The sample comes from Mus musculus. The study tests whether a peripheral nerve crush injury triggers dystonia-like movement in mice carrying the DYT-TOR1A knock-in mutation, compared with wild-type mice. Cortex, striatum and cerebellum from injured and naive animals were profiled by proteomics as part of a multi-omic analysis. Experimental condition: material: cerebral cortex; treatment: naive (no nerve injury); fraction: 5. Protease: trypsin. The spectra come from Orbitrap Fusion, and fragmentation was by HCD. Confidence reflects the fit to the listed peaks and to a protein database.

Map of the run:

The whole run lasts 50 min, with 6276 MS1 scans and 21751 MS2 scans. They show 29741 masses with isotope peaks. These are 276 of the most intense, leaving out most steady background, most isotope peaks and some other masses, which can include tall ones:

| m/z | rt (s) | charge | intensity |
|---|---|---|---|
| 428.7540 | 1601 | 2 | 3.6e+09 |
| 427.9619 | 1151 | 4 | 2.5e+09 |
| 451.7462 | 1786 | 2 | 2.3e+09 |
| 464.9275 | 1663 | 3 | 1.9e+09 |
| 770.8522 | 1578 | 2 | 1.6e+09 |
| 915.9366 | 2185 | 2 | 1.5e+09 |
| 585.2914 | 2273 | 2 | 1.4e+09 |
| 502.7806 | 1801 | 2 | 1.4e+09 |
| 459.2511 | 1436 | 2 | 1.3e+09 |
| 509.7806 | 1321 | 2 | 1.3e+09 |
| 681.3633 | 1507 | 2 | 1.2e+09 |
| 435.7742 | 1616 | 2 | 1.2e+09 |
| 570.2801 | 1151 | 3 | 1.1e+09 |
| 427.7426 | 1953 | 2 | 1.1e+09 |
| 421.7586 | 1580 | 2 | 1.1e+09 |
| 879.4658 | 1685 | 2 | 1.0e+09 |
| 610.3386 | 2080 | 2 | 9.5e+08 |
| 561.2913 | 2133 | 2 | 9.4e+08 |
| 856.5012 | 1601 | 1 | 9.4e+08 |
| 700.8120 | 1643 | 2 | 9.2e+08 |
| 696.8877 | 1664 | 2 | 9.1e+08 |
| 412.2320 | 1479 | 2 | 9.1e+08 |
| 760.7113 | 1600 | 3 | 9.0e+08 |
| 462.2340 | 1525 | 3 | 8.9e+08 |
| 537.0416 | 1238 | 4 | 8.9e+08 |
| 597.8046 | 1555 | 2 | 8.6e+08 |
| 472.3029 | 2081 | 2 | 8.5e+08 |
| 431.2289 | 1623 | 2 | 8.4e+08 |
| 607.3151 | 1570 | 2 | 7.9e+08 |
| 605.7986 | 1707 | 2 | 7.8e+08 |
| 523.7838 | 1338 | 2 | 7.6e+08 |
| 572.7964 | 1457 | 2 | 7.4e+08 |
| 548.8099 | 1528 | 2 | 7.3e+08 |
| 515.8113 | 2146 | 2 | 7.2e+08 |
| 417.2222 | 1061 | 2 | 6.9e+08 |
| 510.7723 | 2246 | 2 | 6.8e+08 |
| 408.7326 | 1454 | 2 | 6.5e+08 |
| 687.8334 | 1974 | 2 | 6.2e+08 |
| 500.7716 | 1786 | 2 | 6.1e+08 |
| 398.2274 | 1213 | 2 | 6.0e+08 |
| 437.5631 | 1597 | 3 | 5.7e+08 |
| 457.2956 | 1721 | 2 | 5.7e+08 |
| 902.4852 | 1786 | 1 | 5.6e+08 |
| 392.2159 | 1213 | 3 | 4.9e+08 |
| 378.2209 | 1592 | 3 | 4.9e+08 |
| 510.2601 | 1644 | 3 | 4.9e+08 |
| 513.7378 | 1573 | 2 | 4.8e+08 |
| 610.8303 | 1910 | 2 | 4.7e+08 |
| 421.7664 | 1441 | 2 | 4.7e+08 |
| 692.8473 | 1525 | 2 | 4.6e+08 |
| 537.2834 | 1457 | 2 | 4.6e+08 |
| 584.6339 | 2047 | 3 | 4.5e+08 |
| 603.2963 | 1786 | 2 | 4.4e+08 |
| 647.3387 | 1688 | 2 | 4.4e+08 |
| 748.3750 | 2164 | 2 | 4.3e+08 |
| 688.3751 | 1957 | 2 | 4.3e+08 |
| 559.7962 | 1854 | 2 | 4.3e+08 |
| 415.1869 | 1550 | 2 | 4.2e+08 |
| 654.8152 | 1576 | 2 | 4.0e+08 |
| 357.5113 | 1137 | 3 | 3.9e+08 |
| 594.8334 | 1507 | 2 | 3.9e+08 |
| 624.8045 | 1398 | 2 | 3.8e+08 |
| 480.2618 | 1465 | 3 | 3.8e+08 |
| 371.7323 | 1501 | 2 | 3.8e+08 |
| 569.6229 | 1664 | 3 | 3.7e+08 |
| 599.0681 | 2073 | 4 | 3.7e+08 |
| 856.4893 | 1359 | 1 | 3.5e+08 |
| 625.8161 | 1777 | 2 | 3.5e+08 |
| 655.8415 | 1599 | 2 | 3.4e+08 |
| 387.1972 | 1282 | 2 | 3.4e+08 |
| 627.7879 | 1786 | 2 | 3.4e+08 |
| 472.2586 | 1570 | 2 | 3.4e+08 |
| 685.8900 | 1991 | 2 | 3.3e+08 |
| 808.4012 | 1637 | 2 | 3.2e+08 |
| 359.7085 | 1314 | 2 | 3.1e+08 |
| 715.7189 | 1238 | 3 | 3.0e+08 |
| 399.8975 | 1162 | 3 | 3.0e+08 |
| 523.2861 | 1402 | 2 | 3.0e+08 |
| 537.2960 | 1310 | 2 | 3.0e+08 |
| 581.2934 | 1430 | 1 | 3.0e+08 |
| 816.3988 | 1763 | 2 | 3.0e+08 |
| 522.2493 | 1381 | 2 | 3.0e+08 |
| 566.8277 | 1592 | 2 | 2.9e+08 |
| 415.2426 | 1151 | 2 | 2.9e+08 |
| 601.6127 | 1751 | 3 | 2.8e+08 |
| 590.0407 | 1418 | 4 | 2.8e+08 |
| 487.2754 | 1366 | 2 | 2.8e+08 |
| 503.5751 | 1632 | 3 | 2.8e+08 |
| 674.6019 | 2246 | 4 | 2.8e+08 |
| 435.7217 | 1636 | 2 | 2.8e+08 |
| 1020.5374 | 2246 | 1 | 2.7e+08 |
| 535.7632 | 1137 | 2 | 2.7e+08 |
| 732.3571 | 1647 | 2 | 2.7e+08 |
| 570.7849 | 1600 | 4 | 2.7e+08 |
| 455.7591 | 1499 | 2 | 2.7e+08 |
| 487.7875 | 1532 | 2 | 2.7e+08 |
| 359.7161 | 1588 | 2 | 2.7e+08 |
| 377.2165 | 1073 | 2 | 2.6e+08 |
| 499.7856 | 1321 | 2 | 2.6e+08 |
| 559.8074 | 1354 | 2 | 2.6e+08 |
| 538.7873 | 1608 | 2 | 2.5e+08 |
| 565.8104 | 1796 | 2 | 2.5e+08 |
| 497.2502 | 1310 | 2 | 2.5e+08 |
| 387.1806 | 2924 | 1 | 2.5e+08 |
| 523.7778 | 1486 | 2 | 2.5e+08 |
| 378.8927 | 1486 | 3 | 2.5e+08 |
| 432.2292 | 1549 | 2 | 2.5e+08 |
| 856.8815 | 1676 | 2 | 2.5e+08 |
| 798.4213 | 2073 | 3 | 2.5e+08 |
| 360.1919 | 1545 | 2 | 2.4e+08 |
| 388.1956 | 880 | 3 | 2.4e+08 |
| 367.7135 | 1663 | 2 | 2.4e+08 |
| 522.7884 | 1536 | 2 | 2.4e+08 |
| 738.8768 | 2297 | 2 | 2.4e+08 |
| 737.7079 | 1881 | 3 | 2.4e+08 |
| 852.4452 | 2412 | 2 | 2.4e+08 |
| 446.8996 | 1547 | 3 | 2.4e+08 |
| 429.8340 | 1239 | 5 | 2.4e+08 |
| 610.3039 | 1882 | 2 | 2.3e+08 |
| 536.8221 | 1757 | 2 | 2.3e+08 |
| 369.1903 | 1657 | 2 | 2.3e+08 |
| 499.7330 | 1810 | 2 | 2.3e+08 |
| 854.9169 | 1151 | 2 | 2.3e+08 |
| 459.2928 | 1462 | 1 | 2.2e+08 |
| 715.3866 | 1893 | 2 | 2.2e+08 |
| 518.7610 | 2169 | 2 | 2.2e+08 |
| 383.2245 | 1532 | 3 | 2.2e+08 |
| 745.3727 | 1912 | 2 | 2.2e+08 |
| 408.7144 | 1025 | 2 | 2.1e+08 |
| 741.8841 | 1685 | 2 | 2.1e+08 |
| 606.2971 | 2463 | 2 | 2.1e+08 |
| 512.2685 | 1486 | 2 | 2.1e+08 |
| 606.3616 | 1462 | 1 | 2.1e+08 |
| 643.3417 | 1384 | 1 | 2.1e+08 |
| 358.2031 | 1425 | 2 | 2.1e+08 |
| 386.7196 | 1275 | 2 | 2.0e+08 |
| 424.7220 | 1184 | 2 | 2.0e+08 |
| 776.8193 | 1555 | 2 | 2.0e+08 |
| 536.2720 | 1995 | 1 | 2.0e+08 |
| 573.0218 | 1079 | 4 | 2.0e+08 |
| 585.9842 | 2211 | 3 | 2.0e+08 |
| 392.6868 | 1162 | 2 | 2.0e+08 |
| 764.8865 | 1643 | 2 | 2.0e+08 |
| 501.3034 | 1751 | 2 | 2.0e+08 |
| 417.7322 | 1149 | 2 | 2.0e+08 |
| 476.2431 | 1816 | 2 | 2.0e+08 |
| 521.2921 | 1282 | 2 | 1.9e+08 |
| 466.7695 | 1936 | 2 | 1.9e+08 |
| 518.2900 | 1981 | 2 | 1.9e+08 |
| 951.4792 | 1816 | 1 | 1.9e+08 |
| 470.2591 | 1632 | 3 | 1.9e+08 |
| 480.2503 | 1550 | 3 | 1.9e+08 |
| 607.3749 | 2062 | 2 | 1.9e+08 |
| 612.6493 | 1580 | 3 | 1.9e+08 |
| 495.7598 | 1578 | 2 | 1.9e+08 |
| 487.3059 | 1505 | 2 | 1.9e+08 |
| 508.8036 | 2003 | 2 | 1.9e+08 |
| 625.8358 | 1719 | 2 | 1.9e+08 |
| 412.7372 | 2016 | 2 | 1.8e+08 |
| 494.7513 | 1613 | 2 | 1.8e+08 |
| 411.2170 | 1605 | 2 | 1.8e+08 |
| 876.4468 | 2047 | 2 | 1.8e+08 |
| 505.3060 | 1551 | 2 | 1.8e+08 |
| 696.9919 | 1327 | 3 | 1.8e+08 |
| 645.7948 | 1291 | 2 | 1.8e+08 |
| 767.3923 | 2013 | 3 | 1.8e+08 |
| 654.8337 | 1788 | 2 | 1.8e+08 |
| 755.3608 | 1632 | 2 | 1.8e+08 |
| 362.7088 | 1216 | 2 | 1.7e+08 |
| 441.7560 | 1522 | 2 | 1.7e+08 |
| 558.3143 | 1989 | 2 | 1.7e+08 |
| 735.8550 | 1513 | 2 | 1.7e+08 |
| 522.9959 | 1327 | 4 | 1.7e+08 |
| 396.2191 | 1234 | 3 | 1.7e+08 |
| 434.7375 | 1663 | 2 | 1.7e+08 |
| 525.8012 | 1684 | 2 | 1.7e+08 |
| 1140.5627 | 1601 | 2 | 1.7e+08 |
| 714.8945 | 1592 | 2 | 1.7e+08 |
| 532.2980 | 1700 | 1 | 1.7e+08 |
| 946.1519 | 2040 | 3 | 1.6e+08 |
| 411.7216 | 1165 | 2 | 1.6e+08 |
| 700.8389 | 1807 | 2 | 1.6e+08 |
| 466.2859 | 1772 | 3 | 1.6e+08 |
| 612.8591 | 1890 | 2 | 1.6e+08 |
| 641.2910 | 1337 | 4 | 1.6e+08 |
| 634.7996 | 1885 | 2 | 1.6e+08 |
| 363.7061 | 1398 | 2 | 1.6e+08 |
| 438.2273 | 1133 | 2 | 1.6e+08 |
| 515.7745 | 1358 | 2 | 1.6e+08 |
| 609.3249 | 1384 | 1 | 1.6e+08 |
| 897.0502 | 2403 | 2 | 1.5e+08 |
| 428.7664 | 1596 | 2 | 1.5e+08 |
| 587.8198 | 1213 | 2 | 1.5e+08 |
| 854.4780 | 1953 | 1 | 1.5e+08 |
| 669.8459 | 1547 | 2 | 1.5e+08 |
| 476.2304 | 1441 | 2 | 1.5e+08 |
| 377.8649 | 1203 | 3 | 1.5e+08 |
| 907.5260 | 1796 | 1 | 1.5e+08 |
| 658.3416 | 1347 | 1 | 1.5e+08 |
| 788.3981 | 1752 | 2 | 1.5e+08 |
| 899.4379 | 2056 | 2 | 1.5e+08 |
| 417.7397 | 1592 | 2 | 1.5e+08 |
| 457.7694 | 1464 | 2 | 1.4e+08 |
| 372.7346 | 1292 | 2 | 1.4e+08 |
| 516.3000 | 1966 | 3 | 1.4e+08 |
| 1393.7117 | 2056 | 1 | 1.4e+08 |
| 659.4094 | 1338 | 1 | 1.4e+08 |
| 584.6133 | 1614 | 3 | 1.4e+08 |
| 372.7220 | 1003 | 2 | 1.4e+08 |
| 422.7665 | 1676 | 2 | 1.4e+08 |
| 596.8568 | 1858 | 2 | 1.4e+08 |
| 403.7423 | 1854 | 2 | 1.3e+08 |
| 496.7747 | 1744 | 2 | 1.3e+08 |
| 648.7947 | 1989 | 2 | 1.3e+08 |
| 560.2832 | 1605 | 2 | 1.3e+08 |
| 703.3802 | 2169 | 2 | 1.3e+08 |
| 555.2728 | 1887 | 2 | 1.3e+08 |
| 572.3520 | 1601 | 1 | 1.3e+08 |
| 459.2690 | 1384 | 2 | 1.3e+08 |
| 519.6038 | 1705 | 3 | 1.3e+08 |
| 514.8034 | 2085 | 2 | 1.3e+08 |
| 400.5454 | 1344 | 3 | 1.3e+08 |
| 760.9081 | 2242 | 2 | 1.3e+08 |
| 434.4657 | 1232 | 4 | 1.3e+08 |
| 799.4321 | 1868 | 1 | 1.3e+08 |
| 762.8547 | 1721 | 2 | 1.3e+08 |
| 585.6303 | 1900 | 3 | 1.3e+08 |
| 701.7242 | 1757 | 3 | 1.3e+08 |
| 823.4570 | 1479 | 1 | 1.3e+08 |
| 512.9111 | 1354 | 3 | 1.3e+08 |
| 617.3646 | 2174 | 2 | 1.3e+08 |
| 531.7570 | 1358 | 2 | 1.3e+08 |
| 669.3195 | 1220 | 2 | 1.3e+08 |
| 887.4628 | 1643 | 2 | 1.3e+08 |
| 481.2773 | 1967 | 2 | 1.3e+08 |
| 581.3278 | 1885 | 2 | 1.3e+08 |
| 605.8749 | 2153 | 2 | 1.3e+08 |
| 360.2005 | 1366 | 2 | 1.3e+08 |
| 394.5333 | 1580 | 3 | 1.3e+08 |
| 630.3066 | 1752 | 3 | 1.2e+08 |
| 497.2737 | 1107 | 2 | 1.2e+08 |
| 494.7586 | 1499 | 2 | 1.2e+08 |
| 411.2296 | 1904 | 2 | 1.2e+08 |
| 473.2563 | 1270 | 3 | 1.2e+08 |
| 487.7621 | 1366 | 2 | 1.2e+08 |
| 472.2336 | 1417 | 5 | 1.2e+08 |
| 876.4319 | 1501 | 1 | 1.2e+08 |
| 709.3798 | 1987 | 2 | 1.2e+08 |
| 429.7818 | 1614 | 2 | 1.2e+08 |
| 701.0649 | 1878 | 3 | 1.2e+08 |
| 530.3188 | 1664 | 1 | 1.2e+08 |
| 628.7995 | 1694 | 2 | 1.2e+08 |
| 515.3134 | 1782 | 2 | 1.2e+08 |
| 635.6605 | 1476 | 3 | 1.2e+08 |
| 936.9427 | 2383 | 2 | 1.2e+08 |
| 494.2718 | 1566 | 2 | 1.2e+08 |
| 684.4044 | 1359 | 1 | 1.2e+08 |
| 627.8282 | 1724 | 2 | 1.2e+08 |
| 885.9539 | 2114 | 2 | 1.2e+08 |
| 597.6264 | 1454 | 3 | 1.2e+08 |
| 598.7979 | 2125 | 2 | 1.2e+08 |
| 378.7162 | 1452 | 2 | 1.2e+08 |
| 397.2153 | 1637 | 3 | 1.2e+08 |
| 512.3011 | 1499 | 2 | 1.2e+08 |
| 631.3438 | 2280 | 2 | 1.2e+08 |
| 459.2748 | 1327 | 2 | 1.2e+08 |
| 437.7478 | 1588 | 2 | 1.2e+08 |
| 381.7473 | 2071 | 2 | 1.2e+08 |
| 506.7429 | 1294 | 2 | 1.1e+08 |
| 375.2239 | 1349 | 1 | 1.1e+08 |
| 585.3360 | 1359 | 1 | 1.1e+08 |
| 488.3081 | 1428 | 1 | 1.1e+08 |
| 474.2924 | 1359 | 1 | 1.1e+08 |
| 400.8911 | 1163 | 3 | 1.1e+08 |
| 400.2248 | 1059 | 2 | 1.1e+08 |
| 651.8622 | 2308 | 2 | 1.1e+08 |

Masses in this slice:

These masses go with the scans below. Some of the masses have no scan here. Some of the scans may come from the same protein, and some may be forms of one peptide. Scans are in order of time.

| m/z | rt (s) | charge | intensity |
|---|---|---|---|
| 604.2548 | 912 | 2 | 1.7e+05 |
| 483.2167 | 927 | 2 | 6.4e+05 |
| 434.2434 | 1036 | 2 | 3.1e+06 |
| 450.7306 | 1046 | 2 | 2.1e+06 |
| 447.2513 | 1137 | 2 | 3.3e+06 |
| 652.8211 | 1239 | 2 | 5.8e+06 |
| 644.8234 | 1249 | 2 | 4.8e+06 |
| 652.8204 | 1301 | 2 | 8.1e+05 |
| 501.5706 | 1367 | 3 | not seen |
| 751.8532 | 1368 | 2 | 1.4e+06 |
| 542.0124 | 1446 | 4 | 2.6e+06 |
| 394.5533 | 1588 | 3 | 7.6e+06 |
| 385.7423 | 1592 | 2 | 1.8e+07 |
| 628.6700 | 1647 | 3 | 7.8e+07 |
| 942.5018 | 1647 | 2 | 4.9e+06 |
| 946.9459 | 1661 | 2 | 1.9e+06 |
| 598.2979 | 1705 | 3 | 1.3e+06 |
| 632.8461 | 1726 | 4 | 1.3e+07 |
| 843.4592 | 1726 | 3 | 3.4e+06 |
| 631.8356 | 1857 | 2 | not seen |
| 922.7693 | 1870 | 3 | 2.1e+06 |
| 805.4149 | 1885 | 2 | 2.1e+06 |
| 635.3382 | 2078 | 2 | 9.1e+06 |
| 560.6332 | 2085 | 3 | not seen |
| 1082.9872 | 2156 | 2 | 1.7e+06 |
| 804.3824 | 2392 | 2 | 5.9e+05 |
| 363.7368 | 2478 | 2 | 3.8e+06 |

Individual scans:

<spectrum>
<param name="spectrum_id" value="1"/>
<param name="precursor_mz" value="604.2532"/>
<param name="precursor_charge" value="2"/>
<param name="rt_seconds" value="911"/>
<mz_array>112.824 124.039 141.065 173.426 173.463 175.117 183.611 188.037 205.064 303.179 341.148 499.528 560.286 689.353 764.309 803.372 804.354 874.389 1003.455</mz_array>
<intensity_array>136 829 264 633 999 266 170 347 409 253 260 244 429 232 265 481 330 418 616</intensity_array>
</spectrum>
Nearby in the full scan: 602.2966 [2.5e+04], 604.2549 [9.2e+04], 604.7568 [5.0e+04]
Top candidate: GM[Oxidation]EANEQEQR
Conf.: 0.99
Other possibilities: none
Protein: Neuferricin (Cyb5d2, Q5SSH8)
Assigned peaks: 175.117 y1, 205.064 b2, 303.179 y2, 341.148 b4-CH4SO, 560.286 y4, 803.372 y6, 874.389 y7, 1003.455 y8

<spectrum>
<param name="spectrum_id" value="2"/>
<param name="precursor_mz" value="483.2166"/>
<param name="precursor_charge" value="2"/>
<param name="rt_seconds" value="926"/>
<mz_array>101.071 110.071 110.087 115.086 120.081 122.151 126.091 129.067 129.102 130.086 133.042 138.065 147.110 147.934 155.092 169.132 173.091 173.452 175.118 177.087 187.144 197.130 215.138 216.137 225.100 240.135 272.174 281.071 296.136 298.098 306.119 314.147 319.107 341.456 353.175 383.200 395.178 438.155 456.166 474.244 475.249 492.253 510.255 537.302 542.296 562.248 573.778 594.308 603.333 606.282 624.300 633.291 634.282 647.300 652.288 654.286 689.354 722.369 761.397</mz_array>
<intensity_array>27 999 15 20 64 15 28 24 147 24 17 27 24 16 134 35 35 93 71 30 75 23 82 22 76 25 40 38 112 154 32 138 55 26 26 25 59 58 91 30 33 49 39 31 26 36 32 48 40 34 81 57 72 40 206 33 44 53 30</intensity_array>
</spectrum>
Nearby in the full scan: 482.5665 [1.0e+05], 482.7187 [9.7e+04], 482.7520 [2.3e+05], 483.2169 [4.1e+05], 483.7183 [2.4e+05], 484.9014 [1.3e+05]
Top candidate: HC[Carbamidomethyl]GTPVHSA
Conf.: 0.90
Other possibilities: none
Protein: TBC1 domain family member 7 (Tbc1d7, Q9D0K0)
Assigned peaks: 110.071 imm(H), 133.042 imm(C(cam)), 169.132 int(PV-CO), 177.087 y2, 197.130 int(PV), 225.100 int(HS), 296.136 y3-H2O, 298.098 b2, 314.147 y3, 319.107 int(C[Carbamidomethyl]GT), 395.178 b7 2+, 438.155 b4-H2O, 456.166 b4, 492.253 y5-H2O, 634.282 b6-H2O, 652.288 b6

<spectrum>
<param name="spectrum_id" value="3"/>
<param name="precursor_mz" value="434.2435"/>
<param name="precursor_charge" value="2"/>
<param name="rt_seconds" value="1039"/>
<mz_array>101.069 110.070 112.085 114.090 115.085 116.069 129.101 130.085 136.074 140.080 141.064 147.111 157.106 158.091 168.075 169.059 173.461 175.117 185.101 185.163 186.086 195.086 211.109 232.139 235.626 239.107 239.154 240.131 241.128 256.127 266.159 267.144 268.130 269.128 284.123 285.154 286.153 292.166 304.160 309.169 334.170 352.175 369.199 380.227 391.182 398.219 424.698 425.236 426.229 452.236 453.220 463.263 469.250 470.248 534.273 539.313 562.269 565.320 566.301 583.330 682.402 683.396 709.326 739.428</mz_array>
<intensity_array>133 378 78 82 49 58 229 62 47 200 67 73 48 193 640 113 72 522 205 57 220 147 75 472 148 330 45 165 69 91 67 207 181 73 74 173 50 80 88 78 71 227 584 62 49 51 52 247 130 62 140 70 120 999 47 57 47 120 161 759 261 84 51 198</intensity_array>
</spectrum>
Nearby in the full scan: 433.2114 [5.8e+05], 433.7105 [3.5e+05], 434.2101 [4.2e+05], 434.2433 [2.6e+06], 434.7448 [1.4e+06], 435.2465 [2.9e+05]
Top candidate: QGVLTHGR
Conf.: 0.99
Other possibilities: none
Protein: Small ribosomal subunit protein eS6 (Rps6, P62754)
Assigned peaks: 101.069 a1, 110.070 imm(H), 112.085 imm(R-NH3), 158.091 a2, 168.075 b2-H2O, 169.059 b2-NH3, 175.117 y1, 186.086 b2, 195.086 int(HG), 232.139 y2, 235.626 y4 2+, 267.144 b3-H2O, 268.130 b3-NH3, 285.154 b3, 292.166 y5 2+, 352.175 y3-NH3, 369.199 y3, 380.227 b4-H2O, 425.236 precursor-H2O 2+, 452.236 y4-H2O, 453.220 y4-NH3, 470.248 y4, 565.320 y5-H2O, 566.301 y5-NH3, 583.330 y5, 682.402 y6, 739.428 y7

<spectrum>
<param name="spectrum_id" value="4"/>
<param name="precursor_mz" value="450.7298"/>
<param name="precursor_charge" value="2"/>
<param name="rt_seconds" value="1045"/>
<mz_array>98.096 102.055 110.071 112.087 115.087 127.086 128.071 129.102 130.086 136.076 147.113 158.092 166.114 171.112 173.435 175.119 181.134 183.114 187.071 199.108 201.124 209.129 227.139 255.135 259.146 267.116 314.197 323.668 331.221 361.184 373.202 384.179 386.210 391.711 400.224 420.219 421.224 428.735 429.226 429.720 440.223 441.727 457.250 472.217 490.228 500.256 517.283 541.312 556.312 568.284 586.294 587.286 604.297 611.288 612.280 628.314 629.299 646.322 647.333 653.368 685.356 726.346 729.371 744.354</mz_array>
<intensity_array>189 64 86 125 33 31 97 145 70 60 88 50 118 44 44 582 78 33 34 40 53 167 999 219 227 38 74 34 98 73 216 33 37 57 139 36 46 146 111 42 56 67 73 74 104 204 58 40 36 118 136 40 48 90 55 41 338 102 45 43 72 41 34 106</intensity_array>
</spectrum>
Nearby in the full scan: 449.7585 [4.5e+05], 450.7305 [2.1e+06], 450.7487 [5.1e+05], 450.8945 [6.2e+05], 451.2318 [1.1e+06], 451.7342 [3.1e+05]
Top candidate: [Delta:H(2)C(2)]-EVEGERR
Conf.: 0.90
Other possibilities: none
Protein: Isoform 2 of Tropomyosin alpha-3 chain (Tpm3, P21107-2) (or a close relative)
Assigned peaks: 102.055 imm(E), 112.087 imm(R-NH3), 128.071 a1, 158.092 y1-NH3, 175.119 y1, 187.071 int(EG), 227.139 a2, 255.135 b2, 259.146 y4 2+, 314.197 y2-NH3, 323.668 y5 2+, 331.221 y2, 373.202 y6 2+, 384.179 b3, 441.727 precursor-H2O 2+, 472.217 int(EGER), 500.256 y4-NH3, 517.283 y4, 628.314 y5-H2O, 629.299 y5-NH3, 646.322 y5, 726.346 b6

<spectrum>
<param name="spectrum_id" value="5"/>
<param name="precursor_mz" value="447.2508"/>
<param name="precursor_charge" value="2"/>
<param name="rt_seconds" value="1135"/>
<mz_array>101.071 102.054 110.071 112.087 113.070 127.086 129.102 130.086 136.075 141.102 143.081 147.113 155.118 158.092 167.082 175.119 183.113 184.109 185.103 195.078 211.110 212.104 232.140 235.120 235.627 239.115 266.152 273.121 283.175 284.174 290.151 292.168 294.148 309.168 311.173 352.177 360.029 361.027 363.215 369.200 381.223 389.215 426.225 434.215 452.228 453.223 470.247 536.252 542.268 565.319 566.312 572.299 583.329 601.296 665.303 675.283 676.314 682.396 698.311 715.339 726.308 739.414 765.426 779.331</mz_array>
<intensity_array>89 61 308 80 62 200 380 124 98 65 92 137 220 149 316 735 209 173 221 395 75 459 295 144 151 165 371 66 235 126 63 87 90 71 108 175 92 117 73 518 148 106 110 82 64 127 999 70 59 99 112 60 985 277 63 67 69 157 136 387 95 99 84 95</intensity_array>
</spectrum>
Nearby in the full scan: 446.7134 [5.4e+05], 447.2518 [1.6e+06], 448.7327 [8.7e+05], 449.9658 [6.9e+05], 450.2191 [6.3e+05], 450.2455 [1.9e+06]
Against scan 3, the neutral mass is about 26.01 Da heavier. Shared peaks include scan 3's y2, y3, y4, y4 2+, y5, y5 2+, y6 and y7. Moved by the same mass: scan 3's b2 to 212.104, b3 to 311.173.
Top candidate: [Delta:H(2)C(2)]-QGVLTHGR
Conf.: 0.90
Other possibilities: none
Protein: Small ribosomal subunit protein eS6 (Rps6, P62754)
Assigned peaks: 101.071 imm(Q), 110.071 imm(H), 112.087 imm(R-NH3), 127.086 a1, 158.092 y1-NH3, 175.119 y1, 184.109 a2, 195.078 b2-NH3, 212.104 b2, 232.140 y2, 235.627 y4 2+, 239.115 int(TH), 283.175 a3, 292.168 y5 2+, 294.148 b3-NH3, 311.173 b3, 352.177 y3-NH3, 369.200 y3, 452.228 y4-H2O, 453.223 y4-NH3, 470.247 y4, 565.319 y5-H2O, 566.312 y5-NH3, 583.329 y5, 682.396 y6, 739.414 y7

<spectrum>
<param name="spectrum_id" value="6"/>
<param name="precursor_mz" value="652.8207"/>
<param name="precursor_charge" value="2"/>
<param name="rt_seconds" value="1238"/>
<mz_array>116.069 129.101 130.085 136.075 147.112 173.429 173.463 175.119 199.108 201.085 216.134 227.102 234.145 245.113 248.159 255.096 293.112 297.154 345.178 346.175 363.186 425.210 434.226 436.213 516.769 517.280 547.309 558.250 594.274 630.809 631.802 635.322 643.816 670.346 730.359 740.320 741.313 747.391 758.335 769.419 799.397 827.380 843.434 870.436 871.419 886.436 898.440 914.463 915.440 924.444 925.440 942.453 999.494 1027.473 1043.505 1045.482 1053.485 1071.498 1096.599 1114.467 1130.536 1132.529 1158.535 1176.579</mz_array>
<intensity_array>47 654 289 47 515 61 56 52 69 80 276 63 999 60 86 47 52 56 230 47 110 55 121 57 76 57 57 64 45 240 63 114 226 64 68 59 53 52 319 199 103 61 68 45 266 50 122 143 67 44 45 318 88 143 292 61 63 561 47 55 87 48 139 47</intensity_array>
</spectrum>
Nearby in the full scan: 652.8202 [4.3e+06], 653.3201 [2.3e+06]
Top candidate: [Acetyl]-TEERAELAESK
Conf.: 0.90
Other possibilities: none
Protein: a variant or close relative of Isoform 2 of Tropomyosin alpha-3 chain (Tpm3, P21107-2)
Assigned peaks: 116.069 a1, 129.101 y1-H2O, 130.085 y1-NH3, 147.112 y1, 201.085 int(AE), 216.134 y2-H2O, 234.145 y2, 245.113 a2, 255.096 b2-H2O, 345.178 y3-H2O, 363.186 y3, 434.226 y4, 436.213 b7 2+, 516.769 y9 2+, 547.309 y5, 558.250 b4, 643.816 precursor-H2O 2+, 730.359 y7-NH3, 740.320 b6-H2O, 741.313 b6-NH3, 747.391 y7, 758.335 b6, 871.419 b7, 914.463 a8, 924.444 b8-H2O, 925.440 b8-NH3, 942.453 b8, 1043.505 a9, 1053.485 b9-H2O, 1071.498 b9, 1130.536 a10, 1158.535 b10

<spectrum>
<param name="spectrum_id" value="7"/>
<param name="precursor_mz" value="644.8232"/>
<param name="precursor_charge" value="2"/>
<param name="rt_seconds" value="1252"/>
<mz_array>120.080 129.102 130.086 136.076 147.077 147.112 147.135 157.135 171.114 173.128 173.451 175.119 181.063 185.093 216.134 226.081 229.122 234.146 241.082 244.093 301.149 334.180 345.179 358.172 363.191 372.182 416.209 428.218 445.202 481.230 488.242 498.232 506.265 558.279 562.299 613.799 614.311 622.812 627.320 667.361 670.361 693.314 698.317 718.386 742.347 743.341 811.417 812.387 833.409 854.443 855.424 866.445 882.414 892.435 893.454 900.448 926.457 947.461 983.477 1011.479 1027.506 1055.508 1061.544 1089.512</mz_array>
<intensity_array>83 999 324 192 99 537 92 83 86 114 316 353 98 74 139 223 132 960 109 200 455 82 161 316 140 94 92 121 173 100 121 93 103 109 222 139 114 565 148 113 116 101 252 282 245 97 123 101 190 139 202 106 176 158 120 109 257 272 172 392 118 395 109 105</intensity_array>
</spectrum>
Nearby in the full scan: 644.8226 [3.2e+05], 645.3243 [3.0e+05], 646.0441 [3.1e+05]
Against scan 6, this peptide measures about 15.99 Da lighter. Recurring here: scan 6's y1, y2 and y3. Moved by the same mass, divided by the ion's charge: that scan's b6 to 742.347, b7 to 855.424, b7 2+ to 428.218, b8 to 926.457, b9 to 1055.508.
Top candidate: [Delta:H(2)C(2)]-TEERAELAESK
Conf.: 0.80
Other possibilities: none
Protein: a variant or close relative of Isoform 2 of Tropomyosin alpha-3 chain (Tpm3, P21107-2), if the peptide is right
Assigned peaks: 129.102 y1-H2O, 130.086 y1-NH3, 147.112 y1, 216.134 y2-H2O, 229.122 a2, 234.146 y2, 345.179 y3-H2O, 363.191 y3, 416.209 y4-H2O, 428.218 b7 2+, 742.347 b6, 855.424 b7, 926.457 b8, 1027.506 a9, 1055.508 b9

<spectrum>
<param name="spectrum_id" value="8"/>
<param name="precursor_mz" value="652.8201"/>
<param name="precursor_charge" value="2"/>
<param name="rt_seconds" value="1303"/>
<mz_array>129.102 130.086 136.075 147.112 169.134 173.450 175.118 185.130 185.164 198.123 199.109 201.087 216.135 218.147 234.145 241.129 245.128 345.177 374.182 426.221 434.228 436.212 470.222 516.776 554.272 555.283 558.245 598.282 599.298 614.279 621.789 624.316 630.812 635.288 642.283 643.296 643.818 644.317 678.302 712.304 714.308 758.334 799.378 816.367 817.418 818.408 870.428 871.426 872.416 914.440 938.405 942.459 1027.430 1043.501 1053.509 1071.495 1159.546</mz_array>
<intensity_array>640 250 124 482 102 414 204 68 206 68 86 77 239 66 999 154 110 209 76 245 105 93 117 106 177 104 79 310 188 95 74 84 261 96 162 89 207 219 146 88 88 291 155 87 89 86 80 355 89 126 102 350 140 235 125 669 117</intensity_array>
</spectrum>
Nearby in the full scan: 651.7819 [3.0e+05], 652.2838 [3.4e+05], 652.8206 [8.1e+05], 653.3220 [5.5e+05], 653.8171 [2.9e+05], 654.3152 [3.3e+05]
The same precursor as scan 6. Shared peaks include scan 6's b7, b7 2+, b8, b9, y1, y2, y4 and y9 2+.
Top candidate: [Acetyl]-TEERAELAESK
Conf.: 0.85
Other possibilities: none
Protein: a variant or close relative of Isoform 2 of Tropomyosin alpha-3 chain (Tpm3, P21107-2)
Assigned peaks: 129.102 y1-H2O, 130.086 y1-NH3, 147.112 y1, 185.130 int(LA), 201.087 int(AE), 216.135 y2-H2O, 234.145 y2, 345.177 y3-H2O, 434.228 y4, 436.212 b7 2+, 516.776 y9 2+, 558.245 b4, 643.818 precursor-H2O 2+, 644.317 precursor-NH3 2+, 758.334 b6, 871.426 b7, 942.459 b8, 1043.501 a9, 1071.495 b9

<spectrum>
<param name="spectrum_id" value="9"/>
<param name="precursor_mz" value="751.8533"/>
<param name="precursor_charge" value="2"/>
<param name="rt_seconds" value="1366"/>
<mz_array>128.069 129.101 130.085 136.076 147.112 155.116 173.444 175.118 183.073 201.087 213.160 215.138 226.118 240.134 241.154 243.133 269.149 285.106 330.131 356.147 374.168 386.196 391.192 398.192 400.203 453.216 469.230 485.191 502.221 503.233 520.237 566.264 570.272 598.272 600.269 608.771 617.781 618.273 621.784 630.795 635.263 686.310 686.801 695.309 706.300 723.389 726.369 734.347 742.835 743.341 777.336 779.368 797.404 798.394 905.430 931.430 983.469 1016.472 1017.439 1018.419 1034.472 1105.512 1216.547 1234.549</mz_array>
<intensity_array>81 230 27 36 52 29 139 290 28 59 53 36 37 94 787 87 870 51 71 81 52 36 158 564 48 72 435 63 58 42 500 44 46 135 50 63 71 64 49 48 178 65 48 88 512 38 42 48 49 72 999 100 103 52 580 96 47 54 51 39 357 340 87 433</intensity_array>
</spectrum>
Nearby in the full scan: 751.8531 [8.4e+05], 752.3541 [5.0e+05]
Top candidate: [Delta:H(2)C(2)]-LEEAEKAADESER
Conf.: 0.70
Other possibilities: none
Protein: Isoform 2 of Tropomyosin alpha-3 chain (Tpm3, P21107-2) (or a close relative), if the peptide is right
Assigned peaks: 175.118 y1, 201.087 int(EA), 241.154 a2, 269.149 b2, 330.131 int(EEA), 374.168 y3-NH3, 391.192 y3, 398.192 b3, 453.216 y8 2+, 469.230 b4, 502.221 y4-H2O, 520.237 y4, 598.272 b5, 600.269 b11 2+, 608.771 y11-H2O 2+, 617.781 y11 2+, 635.263 y5, 706.300 y6, 726.369 b6, 743.341 precursor-NH3 2+, 777.336 y7, 797.404 b7, 905.430 y8, 983.469 b9, 1016.472 y9-H2O, 1017.439 y9-NH3, 1034.472 y9, 1105.512 y10, 1216.547 y11-H2O, 1234.549 y11

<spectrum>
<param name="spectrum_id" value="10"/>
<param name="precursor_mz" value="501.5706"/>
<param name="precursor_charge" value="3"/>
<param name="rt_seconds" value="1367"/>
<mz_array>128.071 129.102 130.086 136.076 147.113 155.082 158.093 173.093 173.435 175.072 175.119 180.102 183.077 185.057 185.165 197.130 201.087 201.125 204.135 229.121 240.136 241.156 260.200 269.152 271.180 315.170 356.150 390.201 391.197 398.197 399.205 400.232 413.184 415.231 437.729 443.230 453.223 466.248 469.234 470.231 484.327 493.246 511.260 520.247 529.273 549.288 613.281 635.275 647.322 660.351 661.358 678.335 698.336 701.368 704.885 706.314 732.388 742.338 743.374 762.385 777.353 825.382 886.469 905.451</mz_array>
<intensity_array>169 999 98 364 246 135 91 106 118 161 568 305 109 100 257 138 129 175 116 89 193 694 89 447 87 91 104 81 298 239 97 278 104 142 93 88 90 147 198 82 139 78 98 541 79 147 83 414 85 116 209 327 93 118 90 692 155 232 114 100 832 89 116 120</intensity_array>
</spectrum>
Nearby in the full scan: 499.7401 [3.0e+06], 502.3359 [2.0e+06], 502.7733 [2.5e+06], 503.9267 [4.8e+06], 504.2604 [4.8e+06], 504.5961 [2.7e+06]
Top candidate: [Delta:H(2)C(2)]-LEEAEKAADESER
Conf.: 0.90
Other possibilities: none
Protein: Isoform 2 of Tropomyosin alpha-3 chain (Tpm3, P21107-2) (or a close relative)
Assigned peaks: 158.093 y1-NH3, 175.119 y1, 241.156 a2, 269.152 b2, 271.180 int(KAA), 390.201 b7-H2O 2+, 391.197 y3, 398.197 b3, 399.205 b7 2+, 453.223 y8 2+, 469.234 b4, 520.247 y4, 635.275 y5, 706.314 y6, 777.353 y7, 905.451 y8

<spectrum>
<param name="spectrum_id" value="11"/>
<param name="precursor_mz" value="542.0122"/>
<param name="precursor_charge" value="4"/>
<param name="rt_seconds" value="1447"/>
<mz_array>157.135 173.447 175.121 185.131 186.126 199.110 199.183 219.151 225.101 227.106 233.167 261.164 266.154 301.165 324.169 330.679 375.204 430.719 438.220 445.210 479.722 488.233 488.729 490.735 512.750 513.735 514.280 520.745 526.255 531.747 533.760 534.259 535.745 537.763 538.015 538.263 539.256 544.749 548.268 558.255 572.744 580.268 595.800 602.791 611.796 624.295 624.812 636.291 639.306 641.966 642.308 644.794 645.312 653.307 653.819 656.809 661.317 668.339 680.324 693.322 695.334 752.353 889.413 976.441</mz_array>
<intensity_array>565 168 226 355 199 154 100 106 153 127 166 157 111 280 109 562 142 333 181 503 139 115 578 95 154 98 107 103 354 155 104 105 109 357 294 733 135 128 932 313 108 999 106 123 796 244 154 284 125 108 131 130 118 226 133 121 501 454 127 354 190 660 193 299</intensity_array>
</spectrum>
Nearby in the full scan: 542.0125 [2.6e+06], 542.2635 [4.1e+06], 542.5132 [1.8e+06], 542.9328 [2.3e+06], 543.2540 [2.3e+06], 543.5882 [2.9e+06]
Top candidate: no reliable match

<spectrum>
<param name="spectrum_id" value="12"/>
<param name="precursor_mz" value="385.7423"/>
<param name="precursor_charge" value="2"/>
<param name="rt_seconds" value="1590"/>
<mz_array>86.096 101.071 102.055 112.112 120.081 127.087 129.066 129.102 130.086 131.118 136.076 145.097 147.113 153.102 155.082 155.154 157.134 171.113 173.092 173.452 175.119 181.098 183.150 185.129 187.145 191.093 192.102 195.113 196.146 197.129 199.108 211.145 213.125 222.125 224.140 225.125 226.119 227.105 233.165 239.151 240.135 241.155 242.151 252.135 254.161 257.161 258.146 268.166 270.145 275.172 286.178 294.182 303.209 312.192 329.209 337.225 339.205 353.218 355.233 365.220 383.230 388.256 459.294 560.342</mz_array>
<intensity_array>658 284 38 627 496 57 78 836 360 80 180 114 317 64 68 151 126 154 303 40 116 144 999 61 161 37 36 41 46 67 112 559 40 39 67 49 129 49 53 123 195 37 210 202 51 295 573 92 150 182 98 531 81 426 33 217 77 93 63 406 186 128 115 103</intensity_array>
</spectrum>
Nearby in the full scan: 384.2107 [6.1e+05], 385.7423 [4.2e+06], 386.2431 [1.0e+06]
Top candidate: [Delta:H(2)C(2)]-LATALQK
Conf.: 0.90
Other possibilities: none
Protein: Isoform 2 of Tropomyosin alpha-3 chain (Tpm3, P21107-2) (or a close relative)
Assigned peaks: 86.096 imm(L/I), 101.071 imm(Q), 112.112 a1, 129.102 y1-H2O, 130.086 y1-NH3, 145.097 int(AT-CO), 147.113 y1, 155.082 int(AT-H2O), 157.134 int(AL-CO), 173.092 int(AT), 183.150 a2, 185.129 int(AL), 211.145 b2, 242.151 int(LQ), 257.161 y2-H2O, 258.146 y2-NH3, 268.166 int(TAL-H2O), 275.172 y2, 286.178 int(TAL), 294.182 b3-H2O, 312.192 b3, 355.233 a4, 365.220 b4-H2O, 383.230 b4, 388.256 y3, 459.294 y4, 560.342 y5

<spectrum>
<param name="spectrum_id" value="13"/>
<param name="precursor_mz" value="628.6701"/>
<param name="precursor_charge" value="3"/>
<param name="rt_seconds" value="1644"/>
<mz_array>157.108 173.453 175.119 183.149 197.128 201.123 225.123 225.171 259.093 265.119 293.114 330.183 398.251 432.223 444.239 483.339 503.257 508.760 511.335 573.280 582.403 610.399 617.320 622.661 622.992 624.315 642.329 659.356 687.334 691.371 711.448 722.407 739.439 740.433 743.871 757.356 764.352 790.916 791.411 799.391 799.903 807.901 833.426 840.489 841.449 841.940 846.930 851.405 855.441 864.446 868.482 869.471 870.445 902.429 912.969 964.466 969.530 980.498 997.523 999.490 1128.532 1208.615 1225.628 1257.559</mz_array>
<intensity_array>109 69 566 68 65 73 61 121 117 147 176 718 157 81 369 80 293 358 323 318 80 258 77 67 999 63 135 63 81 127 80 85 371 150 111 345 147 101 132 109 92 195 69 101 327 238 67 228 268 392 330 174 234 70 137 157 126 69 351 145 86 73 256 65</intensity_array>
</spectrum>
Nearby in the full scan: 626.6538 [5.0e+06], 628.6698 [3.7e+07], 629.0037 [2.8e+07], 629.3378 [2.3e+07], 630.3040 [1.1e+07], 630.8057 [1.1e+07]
Top candidate: RIQLVEEELDRAQER
Conf.: 0.99
Other possibilities: none
Protein: Isoform 2 of Tropomyosin alpha-3 chain (Tpm3, P21107-2) (or a close relative)
Assigned peaks: 157.108 y1-H2O, 175.119 y1, 259.093 int(EE), 330.183 y5 2+, 398.251 b3, 432.223 y3, 444.239 y7 2+, 483.339 a4, 503.257 y4, 508.760 y8 2+, 511.335 b4, 573.280 y9 2+, 582.403 a5, 610.399 b5, 622.661 precursor-H2O 3+, 622.992 precursor-NH3 3+, 642.329 y5-NH3, 659.356 y5, 687.334 y11 2+, 691.371 b11 2+, 711.448 a6, 722.407 b6-NH3, 739.439 b6, 743.871 y12 2+, 757.356 y6-NH3, 790.916 b13 2+, 791.411 b13 2+ M+1, 799.391 y13-NH3 2+, 807.901 y13 2+, 840.489 a7, 846.930 b14-NH3 2+, 855.441 b14 2+, 864.446 y14 2+, 868.482 b7, 869.471 y7-H2O, 870.445 y7-NH3, 969.530 a8, 980.498 b8-NH3, 997.523 b8, 999.490 y8-NH3, 1128.532 y9-NH3, 1208.615 b10-NH3, 1225.628 b10, 1257.559 y10-NH3

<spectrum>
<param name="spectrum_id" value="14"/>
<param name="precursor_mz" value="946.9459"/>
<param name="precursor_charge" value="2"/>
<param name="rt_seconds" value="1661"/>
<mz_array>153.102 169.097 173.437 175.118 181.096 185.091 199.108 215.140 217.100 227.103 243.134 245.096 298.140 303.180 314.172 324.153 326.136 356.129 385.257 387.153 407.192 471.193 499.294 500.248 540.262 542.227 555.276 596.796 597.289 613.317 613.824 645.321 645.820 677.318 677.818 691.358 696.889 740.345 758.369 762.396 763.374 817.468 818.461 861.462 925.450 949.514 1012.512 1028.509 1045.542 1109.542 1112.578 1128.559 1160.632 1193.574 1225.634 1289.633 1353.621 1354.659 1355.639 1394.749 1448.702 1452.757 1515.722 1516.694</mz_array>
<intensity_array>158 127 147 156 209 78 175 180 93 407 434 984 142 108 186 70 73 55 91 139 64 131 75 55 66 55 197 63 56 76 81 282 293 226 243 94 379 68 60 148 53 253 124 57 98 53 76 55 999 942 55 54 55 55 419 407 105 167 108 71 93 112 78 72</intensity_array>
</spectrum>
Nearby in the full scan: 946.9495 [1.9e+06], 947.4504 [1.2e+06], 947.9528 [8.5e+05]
Top candidate: LEAPEPM[Oxidation]PSYAQM[Oxidation]LQR
Conf.: 0.99
Other possibilities: none
Protein: Ceramide synthase 1 (Cers1, P27545)
Assigned peaks: 175.118 y1, 215.140 a2, 243.134 b2, 298.140 int(EAP), 303.180 y2, 314.172 b3, 471.193 int(PEPM[Oxidation]), 540.262 b5, 555.276 y9 2+, 645.321 y11-CH4SO 2+, 645.820 y11-CH4SO 2+ M+1, 677.318 y11 2+, 677.818 y11 2+ M+1, 691.358 y5, 762.396 y6, 861.462 y7-CH4SO, 925.450 y7, 1045.542 y9-CH4SO, 1109.542 y9, 1289.633 y11-CH4SO, 1353.621 y11, 1515.722 y13-CH4SO

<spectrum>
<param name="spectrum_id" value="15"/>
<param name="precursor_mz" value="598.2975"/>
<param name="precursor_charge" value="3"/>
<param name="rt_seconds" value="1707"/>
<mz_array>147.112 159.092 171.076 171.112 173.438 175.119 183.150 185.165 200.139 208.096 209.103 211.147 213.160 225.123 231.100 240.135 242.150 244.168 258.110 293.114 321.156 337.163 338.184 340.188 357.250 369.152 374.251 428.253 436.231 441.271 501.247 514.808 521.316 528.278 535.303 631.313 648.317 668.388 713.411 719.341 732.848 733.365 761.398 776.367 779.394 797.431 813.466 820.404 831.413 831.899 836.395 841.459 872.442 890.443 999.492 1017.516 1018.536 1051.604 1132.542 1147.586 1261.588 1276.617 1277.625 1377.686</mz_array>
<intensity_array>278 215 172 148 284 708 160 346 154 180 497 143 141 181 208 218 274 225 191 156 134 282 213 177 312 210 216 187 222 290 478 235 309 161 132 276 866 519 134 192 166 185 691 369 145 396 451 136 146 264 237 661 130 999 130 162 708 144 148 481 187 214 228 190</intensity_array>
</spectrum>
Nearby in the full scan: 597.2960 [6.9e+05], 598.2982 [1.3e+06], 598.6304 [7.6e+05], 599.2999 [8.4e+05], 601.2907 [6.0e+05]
Top candidate: IQSSTEEKELFYYR
Conf.: 0.99
Other possibilities: none
Protein: Sideroflexin-4 (Sfxn4, Q925N1)
Assigned peaks: 175.119 y1, 225.123 b2-NH3, 231.100 int(TE), 242.150 b2, 321.156 y2-NH3, 338.184 y2, 501.247 y3, 648.317 y4, 719.341 b12-H2O 2+, 732.848 y11 2+, 761.398 y5, 776.367 y12 2+, 831.899 y13-NH3 2+, 872.442 y6-H2O, 890.443 y6, 1018.536 y7, 1147.586 y8, 1276.617 y9, 1277.625 y9 M+1, 1377.686 y10

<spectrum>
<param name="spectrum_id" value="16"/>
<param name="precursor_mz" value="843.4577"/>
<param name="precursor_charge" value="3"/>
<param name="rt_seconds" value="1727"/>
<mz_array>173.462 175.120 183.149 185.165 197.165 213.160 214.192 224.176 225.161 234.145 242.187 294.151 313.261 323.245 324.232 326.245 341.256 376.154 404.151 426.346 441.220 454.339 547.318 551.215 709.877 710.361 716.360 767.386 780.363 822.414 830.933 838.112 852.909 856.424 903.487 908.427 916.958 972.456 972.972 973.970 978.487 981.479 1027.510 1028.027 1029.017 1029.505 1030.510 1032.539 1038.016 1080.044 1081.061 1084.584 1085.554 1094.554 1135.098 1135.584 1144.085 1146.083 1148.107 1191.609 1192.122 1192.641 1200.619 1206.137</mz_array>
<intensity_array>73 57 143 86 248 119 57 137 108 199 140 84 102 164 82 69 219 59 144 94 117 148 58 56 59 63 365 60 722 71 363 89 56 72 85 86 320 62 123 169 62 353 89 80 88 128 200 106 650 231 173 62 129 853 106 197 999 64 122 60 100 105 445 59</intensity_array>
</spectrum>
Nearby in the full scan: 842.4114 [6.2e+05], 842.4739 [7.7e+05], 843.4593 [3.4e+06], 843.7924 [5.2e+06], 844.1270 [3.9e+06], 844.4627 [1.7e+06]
Top candidate: KLVIIEGDLERTEERAELAESK
Conf.: 0.99
Other possibilities: none
Protein: a variant or close relative of Isoform 2 of Tropomyosin alpha-3 chain (Tpm3, P21107-2)
Assigned peaks: 185.165 int(LV-CO), 213.160 int(LV), 214.192 a2, 224.176 b2-H2O, 225.161 b2-NH3, 234.145 y2, 242.187 b2, 313.261 a3, 323.245 b3-H2O, 324.232 b3-NH3, 326.245 int(LVI), 341.256 b3, 426.346 a4, 454.339 b4, 547.318 y5, 709.877 y12 2+, 822.414 y14-NH3 2+, 830.933 y14 2+, 903.487 y8, 908.427 y16-NH3 2+, 916.958 y16 2+, 972.456 y17-H2O 2+, 972.972 y17-NH3 2+, 981.479 y17 2+, 1029.017 y18-H2O 2+, 1029.505 y18-NH3 2+, 1032.539 y9, 1038.016 y18 2+, 1085.554 y19-H2O 2+, 1094.554 y19 2+, 1135.098 y20-H2O 2+, 1135.584 y20-NH3 2+, 1144.085 y20 2+, 1148.107 b20 2+, 1191.609 b21 2+, 1192.122 y21-NH3 2+, 1200.619 y21 2+

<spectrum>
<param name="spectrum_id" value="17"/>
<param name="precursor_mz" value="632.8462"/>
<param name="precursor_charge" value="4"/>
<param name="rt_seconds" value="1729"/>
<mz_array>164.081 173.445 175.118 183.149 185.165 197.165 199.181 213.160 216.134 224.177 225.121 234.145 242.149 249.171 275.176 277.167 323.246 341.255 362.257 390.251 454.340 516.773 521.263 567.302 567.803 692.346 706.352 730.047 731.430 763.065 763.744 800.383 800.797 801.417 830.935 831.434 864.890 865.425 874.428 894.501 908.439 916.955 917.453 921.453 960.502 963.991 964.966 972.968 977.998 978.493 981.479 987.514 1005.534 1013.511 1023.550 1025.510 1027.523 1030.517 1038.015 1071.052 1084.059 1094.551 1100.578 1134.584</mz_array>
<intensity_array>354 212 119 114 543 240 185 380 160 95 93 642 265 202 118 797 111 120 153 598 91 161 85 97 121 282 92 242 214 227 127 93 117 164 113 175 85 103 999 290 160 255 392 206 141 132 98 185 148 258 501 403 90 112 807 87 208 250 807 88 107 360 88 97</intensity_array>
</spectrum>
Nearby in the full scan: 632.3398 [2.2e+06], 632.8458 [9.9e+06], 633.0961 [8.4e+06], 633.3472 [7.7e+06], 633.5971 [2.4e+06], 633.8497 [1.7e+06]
Same neutral mass as scan 16, at another charge and at about the same time. Shared peaks include scan 16's b3, b4, y2, y14 2+, y16 2+, y17 2+, y18 2+ and y19 2+.
Top candidate: KLVIIEGDLERTEERAELAESK
Conf.: 0.90
Other possibilities: none
Protein: a variant or close relative of Isoform 2 of Tropomyosin alpha-3 chain (Tpm3, P21107-2)
Assigned peaks: 216.134 y2-H2O, 224.177 b2-H2O, 234.145 y2, 323.246 b3-H2O, 341.255 b3, 454.340 b4, 516.773 y9 2+, 692.346 y18 3+, 730.047 y19 3+, 763.065 y20 3+, 830.935 y14 2+, 831.434 y14 2+ M+1, 908.439 y16-NH3 2+, 916.955 y16 2+, 917.453 y16 2+ M+1, 972.968 y17-NH3 2+, 981.479 y17 2+, 1038.015 y18 2+, 1094.551 y19 2+

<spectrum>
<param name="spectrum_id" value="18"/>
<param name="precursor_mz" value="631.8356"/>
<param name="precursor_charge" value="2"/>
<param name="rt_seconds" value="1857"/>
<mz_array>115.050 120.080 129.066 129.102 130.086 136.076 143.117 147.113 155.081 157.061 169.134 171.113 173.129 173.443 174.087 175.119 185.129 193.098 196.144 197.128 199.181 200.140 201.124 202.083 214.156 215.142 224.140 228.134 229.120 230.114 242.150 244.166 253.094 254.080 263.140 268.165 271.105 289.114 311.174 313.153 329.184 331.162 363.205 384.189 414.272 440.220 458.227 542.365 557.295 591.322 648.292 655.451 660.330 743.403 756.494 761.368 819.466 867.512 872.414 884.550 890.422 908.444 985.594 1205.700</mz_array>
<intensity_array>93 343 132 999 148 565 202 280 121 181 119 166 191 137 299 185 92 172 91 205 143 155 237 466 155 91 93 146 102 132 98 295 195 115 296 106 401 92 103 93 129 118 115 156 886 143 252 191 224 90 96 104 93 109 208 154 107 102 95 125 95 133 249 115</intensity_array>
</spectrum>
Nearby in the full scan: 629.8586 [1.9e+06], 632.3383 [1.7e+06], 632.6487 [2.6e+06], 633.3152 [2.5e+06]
Top candidate: QLLFTTEDAPK
Conf.: 0.99
Other possibilities: none
Protein: Sideroflexin-4 (Sfxn4, Q925N1)
Assigned peaks: 120.080 imm(F), 129.102 y1-H2O, 130.086 y1-NH3, 147.113 y1, 214.156 a2, 224.140 b2-H2O, 242.150 b2, 244.166 y2, 660.330 y6, 761.368 y7, 890.422 y8-H2O, 908.444 y8

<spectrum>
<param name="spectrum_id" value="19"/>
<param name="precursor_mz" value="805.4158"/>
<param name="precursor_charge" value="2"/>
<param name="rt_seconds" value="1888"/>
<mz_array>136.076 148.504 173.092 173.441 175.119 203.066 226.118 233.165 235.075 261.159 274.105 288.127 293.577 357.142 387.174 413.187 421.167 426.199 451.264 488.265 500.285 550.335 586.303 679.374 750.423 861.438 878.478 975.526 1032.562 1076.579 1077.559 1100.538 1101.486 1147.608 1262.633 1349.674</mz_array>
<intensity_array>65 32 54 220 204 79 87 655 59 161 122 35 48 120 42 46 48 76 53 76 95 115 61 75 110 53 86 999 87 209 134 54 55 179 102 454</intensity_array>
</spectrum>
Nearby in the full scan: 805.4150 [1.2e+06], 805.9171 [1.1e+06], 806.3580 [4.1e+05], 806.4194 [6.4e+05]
Top candidate: FISDATPQAEVYLR
Conf.: 0.99
Other possibilities: none
Protein: TBC1 domain family member 7 (Tbc1d7, Q9D0K0)
Assigned peaks: 136.076 imm(Y), 173.092 int(AT), 175.119 y1, 203.066 int(SD), 226.118 int(PQ), 233.165 a2, 261.159 b2, 274.105 int(SDA), 426.199 int(PQAE), 451.264 y3, 488.265 y8 2+, 550.335 y4, 679.374 y5, 750.423 y6, 861.438 y7-NH3, 878.478 y7, 975.526 y8, 1076.579 y9, 1147.608 y10, 1262.633 y11, 1349.674 y12

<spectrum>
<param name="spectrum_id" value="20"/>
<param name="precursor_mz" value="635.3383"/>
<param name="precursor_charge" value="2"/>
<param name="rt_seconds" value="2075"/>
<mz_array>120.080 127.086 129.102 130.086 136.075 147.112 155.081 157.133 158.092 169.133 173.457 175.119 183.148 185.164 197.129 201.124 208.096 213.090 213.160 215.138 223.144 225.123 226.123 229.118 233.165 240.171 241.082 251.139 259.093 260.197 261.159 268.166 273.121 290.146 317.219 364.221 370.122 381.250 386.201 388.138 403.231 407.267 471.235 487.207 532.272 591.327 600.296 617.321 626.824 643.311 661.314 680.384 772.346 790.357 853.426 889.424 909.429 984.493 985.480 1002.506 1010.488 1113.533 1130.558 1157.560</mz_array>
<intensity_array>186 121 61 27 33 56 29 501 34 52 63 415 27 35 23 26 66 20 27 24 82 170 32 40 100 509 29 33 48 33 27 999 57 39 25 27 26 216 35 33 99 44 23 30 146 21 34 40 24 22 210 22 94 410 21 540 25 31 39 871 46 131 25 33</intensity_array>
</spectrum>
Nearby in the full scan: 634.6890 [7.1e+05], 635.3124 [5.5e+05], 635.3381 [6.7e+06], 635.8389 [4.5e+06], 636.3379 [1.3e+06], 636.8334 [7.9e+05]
Top candidate: [Delta:H(2)C(2)]-IQLVEEELDR
Conf.: 0.85
Other possibilities: none
Protein: Isoform 2 of Tropomyosin alpha-3 chain (Tpm3, P21107-2) (or a close relative)
Assigned peaks: 158.092 y1-NH3, 175.119 y1, 185.164 int(LV-CO), 201.124 int(VE-CO), 213.160 int(LV), 229.118 int(VE), 240.171 a2, 241.082 int(EE-H2O), 251.139 b2-NH3, 259.093 int(EE), 268.166 b2, 273.121 y2-NH3, 290.146 y2, 364.221 b3-NH3, 370.122 int(EEE-H2O), 381.250 b3, 386.201 y3-NH3, 388.138 int(EEE), 403.231 y3, 487.207 int(VEEE), 532.272 y4, 626.824 precursor-NH3 2+, 643.311 y5-H2O, 661.314 y5, 772.346 y6-H2O, 790.357 y6, 889.424 y7, 984.493 y8-H2O, 985.480 y8-NH3, 1002.506 y8, 1113.533 y9-NH3, 1130.558 y9

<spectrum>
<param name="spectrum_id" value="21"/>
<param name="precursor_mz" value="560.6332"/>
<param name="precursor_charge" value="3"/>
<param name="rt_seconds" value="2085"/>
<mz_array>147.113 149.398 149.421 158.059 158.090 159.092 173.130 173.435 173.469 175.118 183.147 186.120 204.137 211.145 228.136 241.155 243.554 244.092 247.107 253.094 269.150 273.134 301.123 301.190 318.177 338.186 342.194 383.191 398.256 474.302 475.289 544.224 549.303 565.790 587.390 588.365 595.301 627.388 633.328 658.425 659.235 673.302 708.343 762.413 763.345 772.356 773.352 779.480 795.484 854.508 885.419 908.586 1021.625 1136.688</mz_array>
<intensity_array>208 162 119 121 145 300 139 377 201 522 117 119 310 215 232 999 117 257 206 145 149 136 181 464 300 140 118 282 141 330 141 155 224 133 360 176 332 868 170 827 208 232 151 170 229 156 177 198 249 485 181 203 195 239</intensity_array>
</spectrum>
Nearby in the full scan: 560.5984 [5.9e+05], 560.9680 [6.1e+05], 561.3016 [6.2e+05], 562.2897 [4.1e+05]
Top candidate: DQYHDILHALTVVR
Conf.: 0.99
Other possibilities: none
Protein: TBC1 domain family member 7 (Tbc1d7, Q9D0K0)
Assigned peaks: 158.090 y1-NH3, 175.118 y1, 244.092 b2, 474.302 y4, 544.224 b4, 587.390 y5, 658.425 y6, 659.235 b5, 795.484 y7, 885.419 b7, 1136.688 y10

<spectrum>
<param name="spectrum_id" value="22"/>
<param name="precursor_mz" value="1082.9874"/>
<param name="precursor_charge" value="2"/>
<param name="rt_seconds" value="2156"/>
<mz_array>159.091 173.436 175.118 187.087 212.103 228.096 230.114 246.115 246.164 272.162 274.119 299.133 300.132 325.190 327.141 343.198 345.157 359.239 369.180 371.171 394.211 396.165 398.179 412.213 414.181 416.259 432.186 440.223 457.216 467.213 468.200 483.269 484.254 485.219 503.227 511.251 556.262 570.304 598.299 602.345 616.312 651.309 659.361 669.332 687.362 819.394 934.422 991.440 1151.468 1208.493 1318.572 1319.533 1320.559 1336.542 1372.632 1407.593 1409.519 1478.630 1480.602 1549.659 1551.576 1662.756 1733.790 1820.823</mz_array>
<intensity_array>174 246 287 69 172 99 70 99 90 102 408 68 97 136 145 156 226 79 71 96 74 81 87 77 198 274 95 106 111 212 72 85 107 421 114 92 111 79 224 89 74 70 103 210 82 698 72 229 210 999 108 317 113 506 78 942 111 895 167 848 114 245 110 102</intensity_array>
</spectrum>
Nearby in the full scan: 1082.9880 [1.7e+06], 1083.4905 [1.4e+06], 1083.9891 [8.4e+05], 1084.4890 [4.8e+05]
Top candidate: SWASALAAAQGC[Carbamidomethyl]GDC[Carbamidomethyl]GWGLAR
Conf.: 0.99
Other possibilities: none
Protein: Ceramide synthase 1 (Cers1, P27545)
Assigned peaks: 159.091 imm(W), 175.118 y1, 212.103 int(ASA-H2O), 230.114 int(ASA), 272.162 int(SAL), 274.119 b2, 327.141 b3-H2O, 343.198 int(ASAL), 345.157 b3, 359.239 y3, 414.181 b4-H2O, 416.259 y4, 432.186 b4, 485.219 b5-H2O, 503.227 b5, 598.299 b6-H2O, 602.345 y5, 616.312 b6, 659.361 y6, 669.332 b7-H2O, 819.394 y7, 934.422 y8, 991.440 y9, 1151.468 y10, 1208.493 y11, 1319.533 y12-NH3, 1336.542 y12, 1407.593 y13, 1478.630 y14, 1549.659 y15, 1662.756 y16, 1733.790 y17, 1820.823 y18

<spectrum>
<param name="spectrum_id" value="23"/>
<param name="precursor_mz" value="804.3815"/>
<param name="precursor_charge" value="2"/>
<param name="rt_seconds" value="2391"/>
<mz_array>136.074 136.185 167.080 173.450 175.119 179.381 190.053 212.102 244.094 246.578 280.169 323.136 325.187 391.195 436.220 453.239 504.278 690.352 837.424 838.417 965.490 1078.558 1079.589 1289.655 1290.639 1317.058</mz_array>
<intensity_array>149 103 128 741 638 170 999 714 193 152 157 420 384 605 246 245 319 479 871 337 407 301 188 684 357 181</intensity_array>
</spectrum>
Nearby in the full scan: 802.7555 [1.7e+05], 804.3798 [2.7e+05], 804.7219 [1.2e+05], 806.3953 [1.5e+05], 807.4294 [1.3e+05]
Top candidate: [Acetyl]-M[Oxidation]EPNLQFWISER
Conf.: 0.99
Other possibilities: none
Protein: Sideroflexin-4 (Sfxn4, Q925N1)
Assigned peaks: 175.119 y1, 190.053 b1, 212.102 int(PN), 325.187 int(PNL), 391.195 y3, 504.278 y4, 690.352 y5, 837.424 y6, 965.490 y7, 1078.558 y8, 1289.655 y10

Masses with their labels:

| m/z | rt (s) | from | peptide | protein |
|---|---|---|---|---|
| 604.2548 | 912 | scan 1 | GM[Oxidation]EANEQEQR | Cyb5d2 |
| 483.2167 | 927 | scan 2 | HC[Carbamidomethyl]GTPVHSA | Tbc1d7 |
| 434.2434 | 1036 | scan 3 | QGVLTHGR | Rps6 |
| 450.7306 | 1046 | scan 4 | [Delta:H(2)C(2)]-EVEGERR | Tpm3 (or a close relative) |
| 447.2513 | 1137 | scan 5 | [Delta:H(2)C(2)]-QGVLTHGR | Rps6 |
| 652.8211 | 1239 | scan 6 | [Acetyl]-TEERAELAESK | a variant or close relative of Tpm3 |
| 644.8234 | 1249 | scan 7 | [Delta:H(2)C(2)]-TEERAELAESK (uncertain) | a variant or close relative of Tpm3, if the peptide is right |
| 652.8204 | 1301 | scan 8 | [Acetyl]-TEERAELAESK | a variant or close relative of Tpm3 |
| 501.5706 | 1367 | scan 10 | [Delta:H(2)C(2)]-LEEAEKAADESER | Tpm3 (or a close relative) |
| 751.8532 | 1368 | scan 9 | [Delta:H(2)C(2)]-LEEAEKAADESER (uncertain) | Tpm3 (or a close relative), if the peptide is right |
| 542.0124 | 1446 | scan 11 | unassigned | - |
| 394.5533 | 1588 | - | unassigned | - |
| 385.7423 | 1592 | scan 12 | [Delta:H(2)C(2)]-LATALQK | Tpm3 (or a close relative) |
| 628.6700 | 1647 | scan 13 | RIQLVEEELDRAQER | Tpm3 (or a close relative) |
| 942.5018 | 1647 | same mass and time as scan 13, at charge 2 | RIQLVEEELDRAQER | Tpm3 (or a close relative) |
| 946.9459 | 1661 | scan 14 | LEAPEPM[Oxidation]PSYAQM[Oxidation]LQR | Cers1 |
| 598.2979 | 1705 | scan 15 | IQSSTEEKELFYYR | Sfxn4 |
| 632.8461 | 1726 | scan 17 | KLVIIEGDLERTEERAELAESK | a variant or close relative of Tpm3 |
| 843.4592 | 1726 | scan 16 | KLVIIEGDLERTEERAELAESK | a variant or close relative of Tpm3 |
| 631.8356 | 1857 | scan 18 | QLLFTTEDAPK | Sfxn4 |
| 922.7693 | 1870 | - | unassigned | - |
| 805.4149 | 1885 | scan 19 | FISDATPQAEVYLR | Tbc1d7 |
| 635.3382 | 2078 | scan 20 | [Delta:H(2)C(2)]-IQLVEEELDR | Tpm3 (or a close relative) |
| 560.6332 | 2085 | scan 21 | DQYHDILHALTVVR | Tbc1d7 |
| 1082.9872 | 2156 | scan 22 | SWASALAAAQGC[Carbamidomethyl]GDC[Carbamidomethyl]GWGLAR | Cers1 |
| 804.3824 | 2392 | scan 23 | [Acetyl]-M[Oxidation]EPNLQFWISER | Sfxn4 |
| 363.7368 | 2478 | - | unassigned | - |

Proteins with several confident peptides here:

- Scans 2, 19 and 21: 3 peptides of TBC1 domain family member 7 (Tbc1d7, Q9D0K0). These scans cover residues 83-110 and 285-293 of its 293 residues.
- Scans 4, 6, 8, 10, 12, 13, 16, 17 and 20: 7 peptides of Isoform 2 of Tropomyosin alpha-3 chain (Tpm3, P21107-2) or of its close relatives. Scans 7 and 9 may belong here too.
- Scans 14 and 22: 2 peptides of Ceramide synthase 1 (Cers1, P27545). These scans cover residues 10-46 of its 350 residues.
- Scans 15, 18 and 23: 3 peptides of Sideroflexin-4 (Sfxn4, Q925N1). These scans cover residues 1-12, 43-53 and 298-311 of its 313 residues.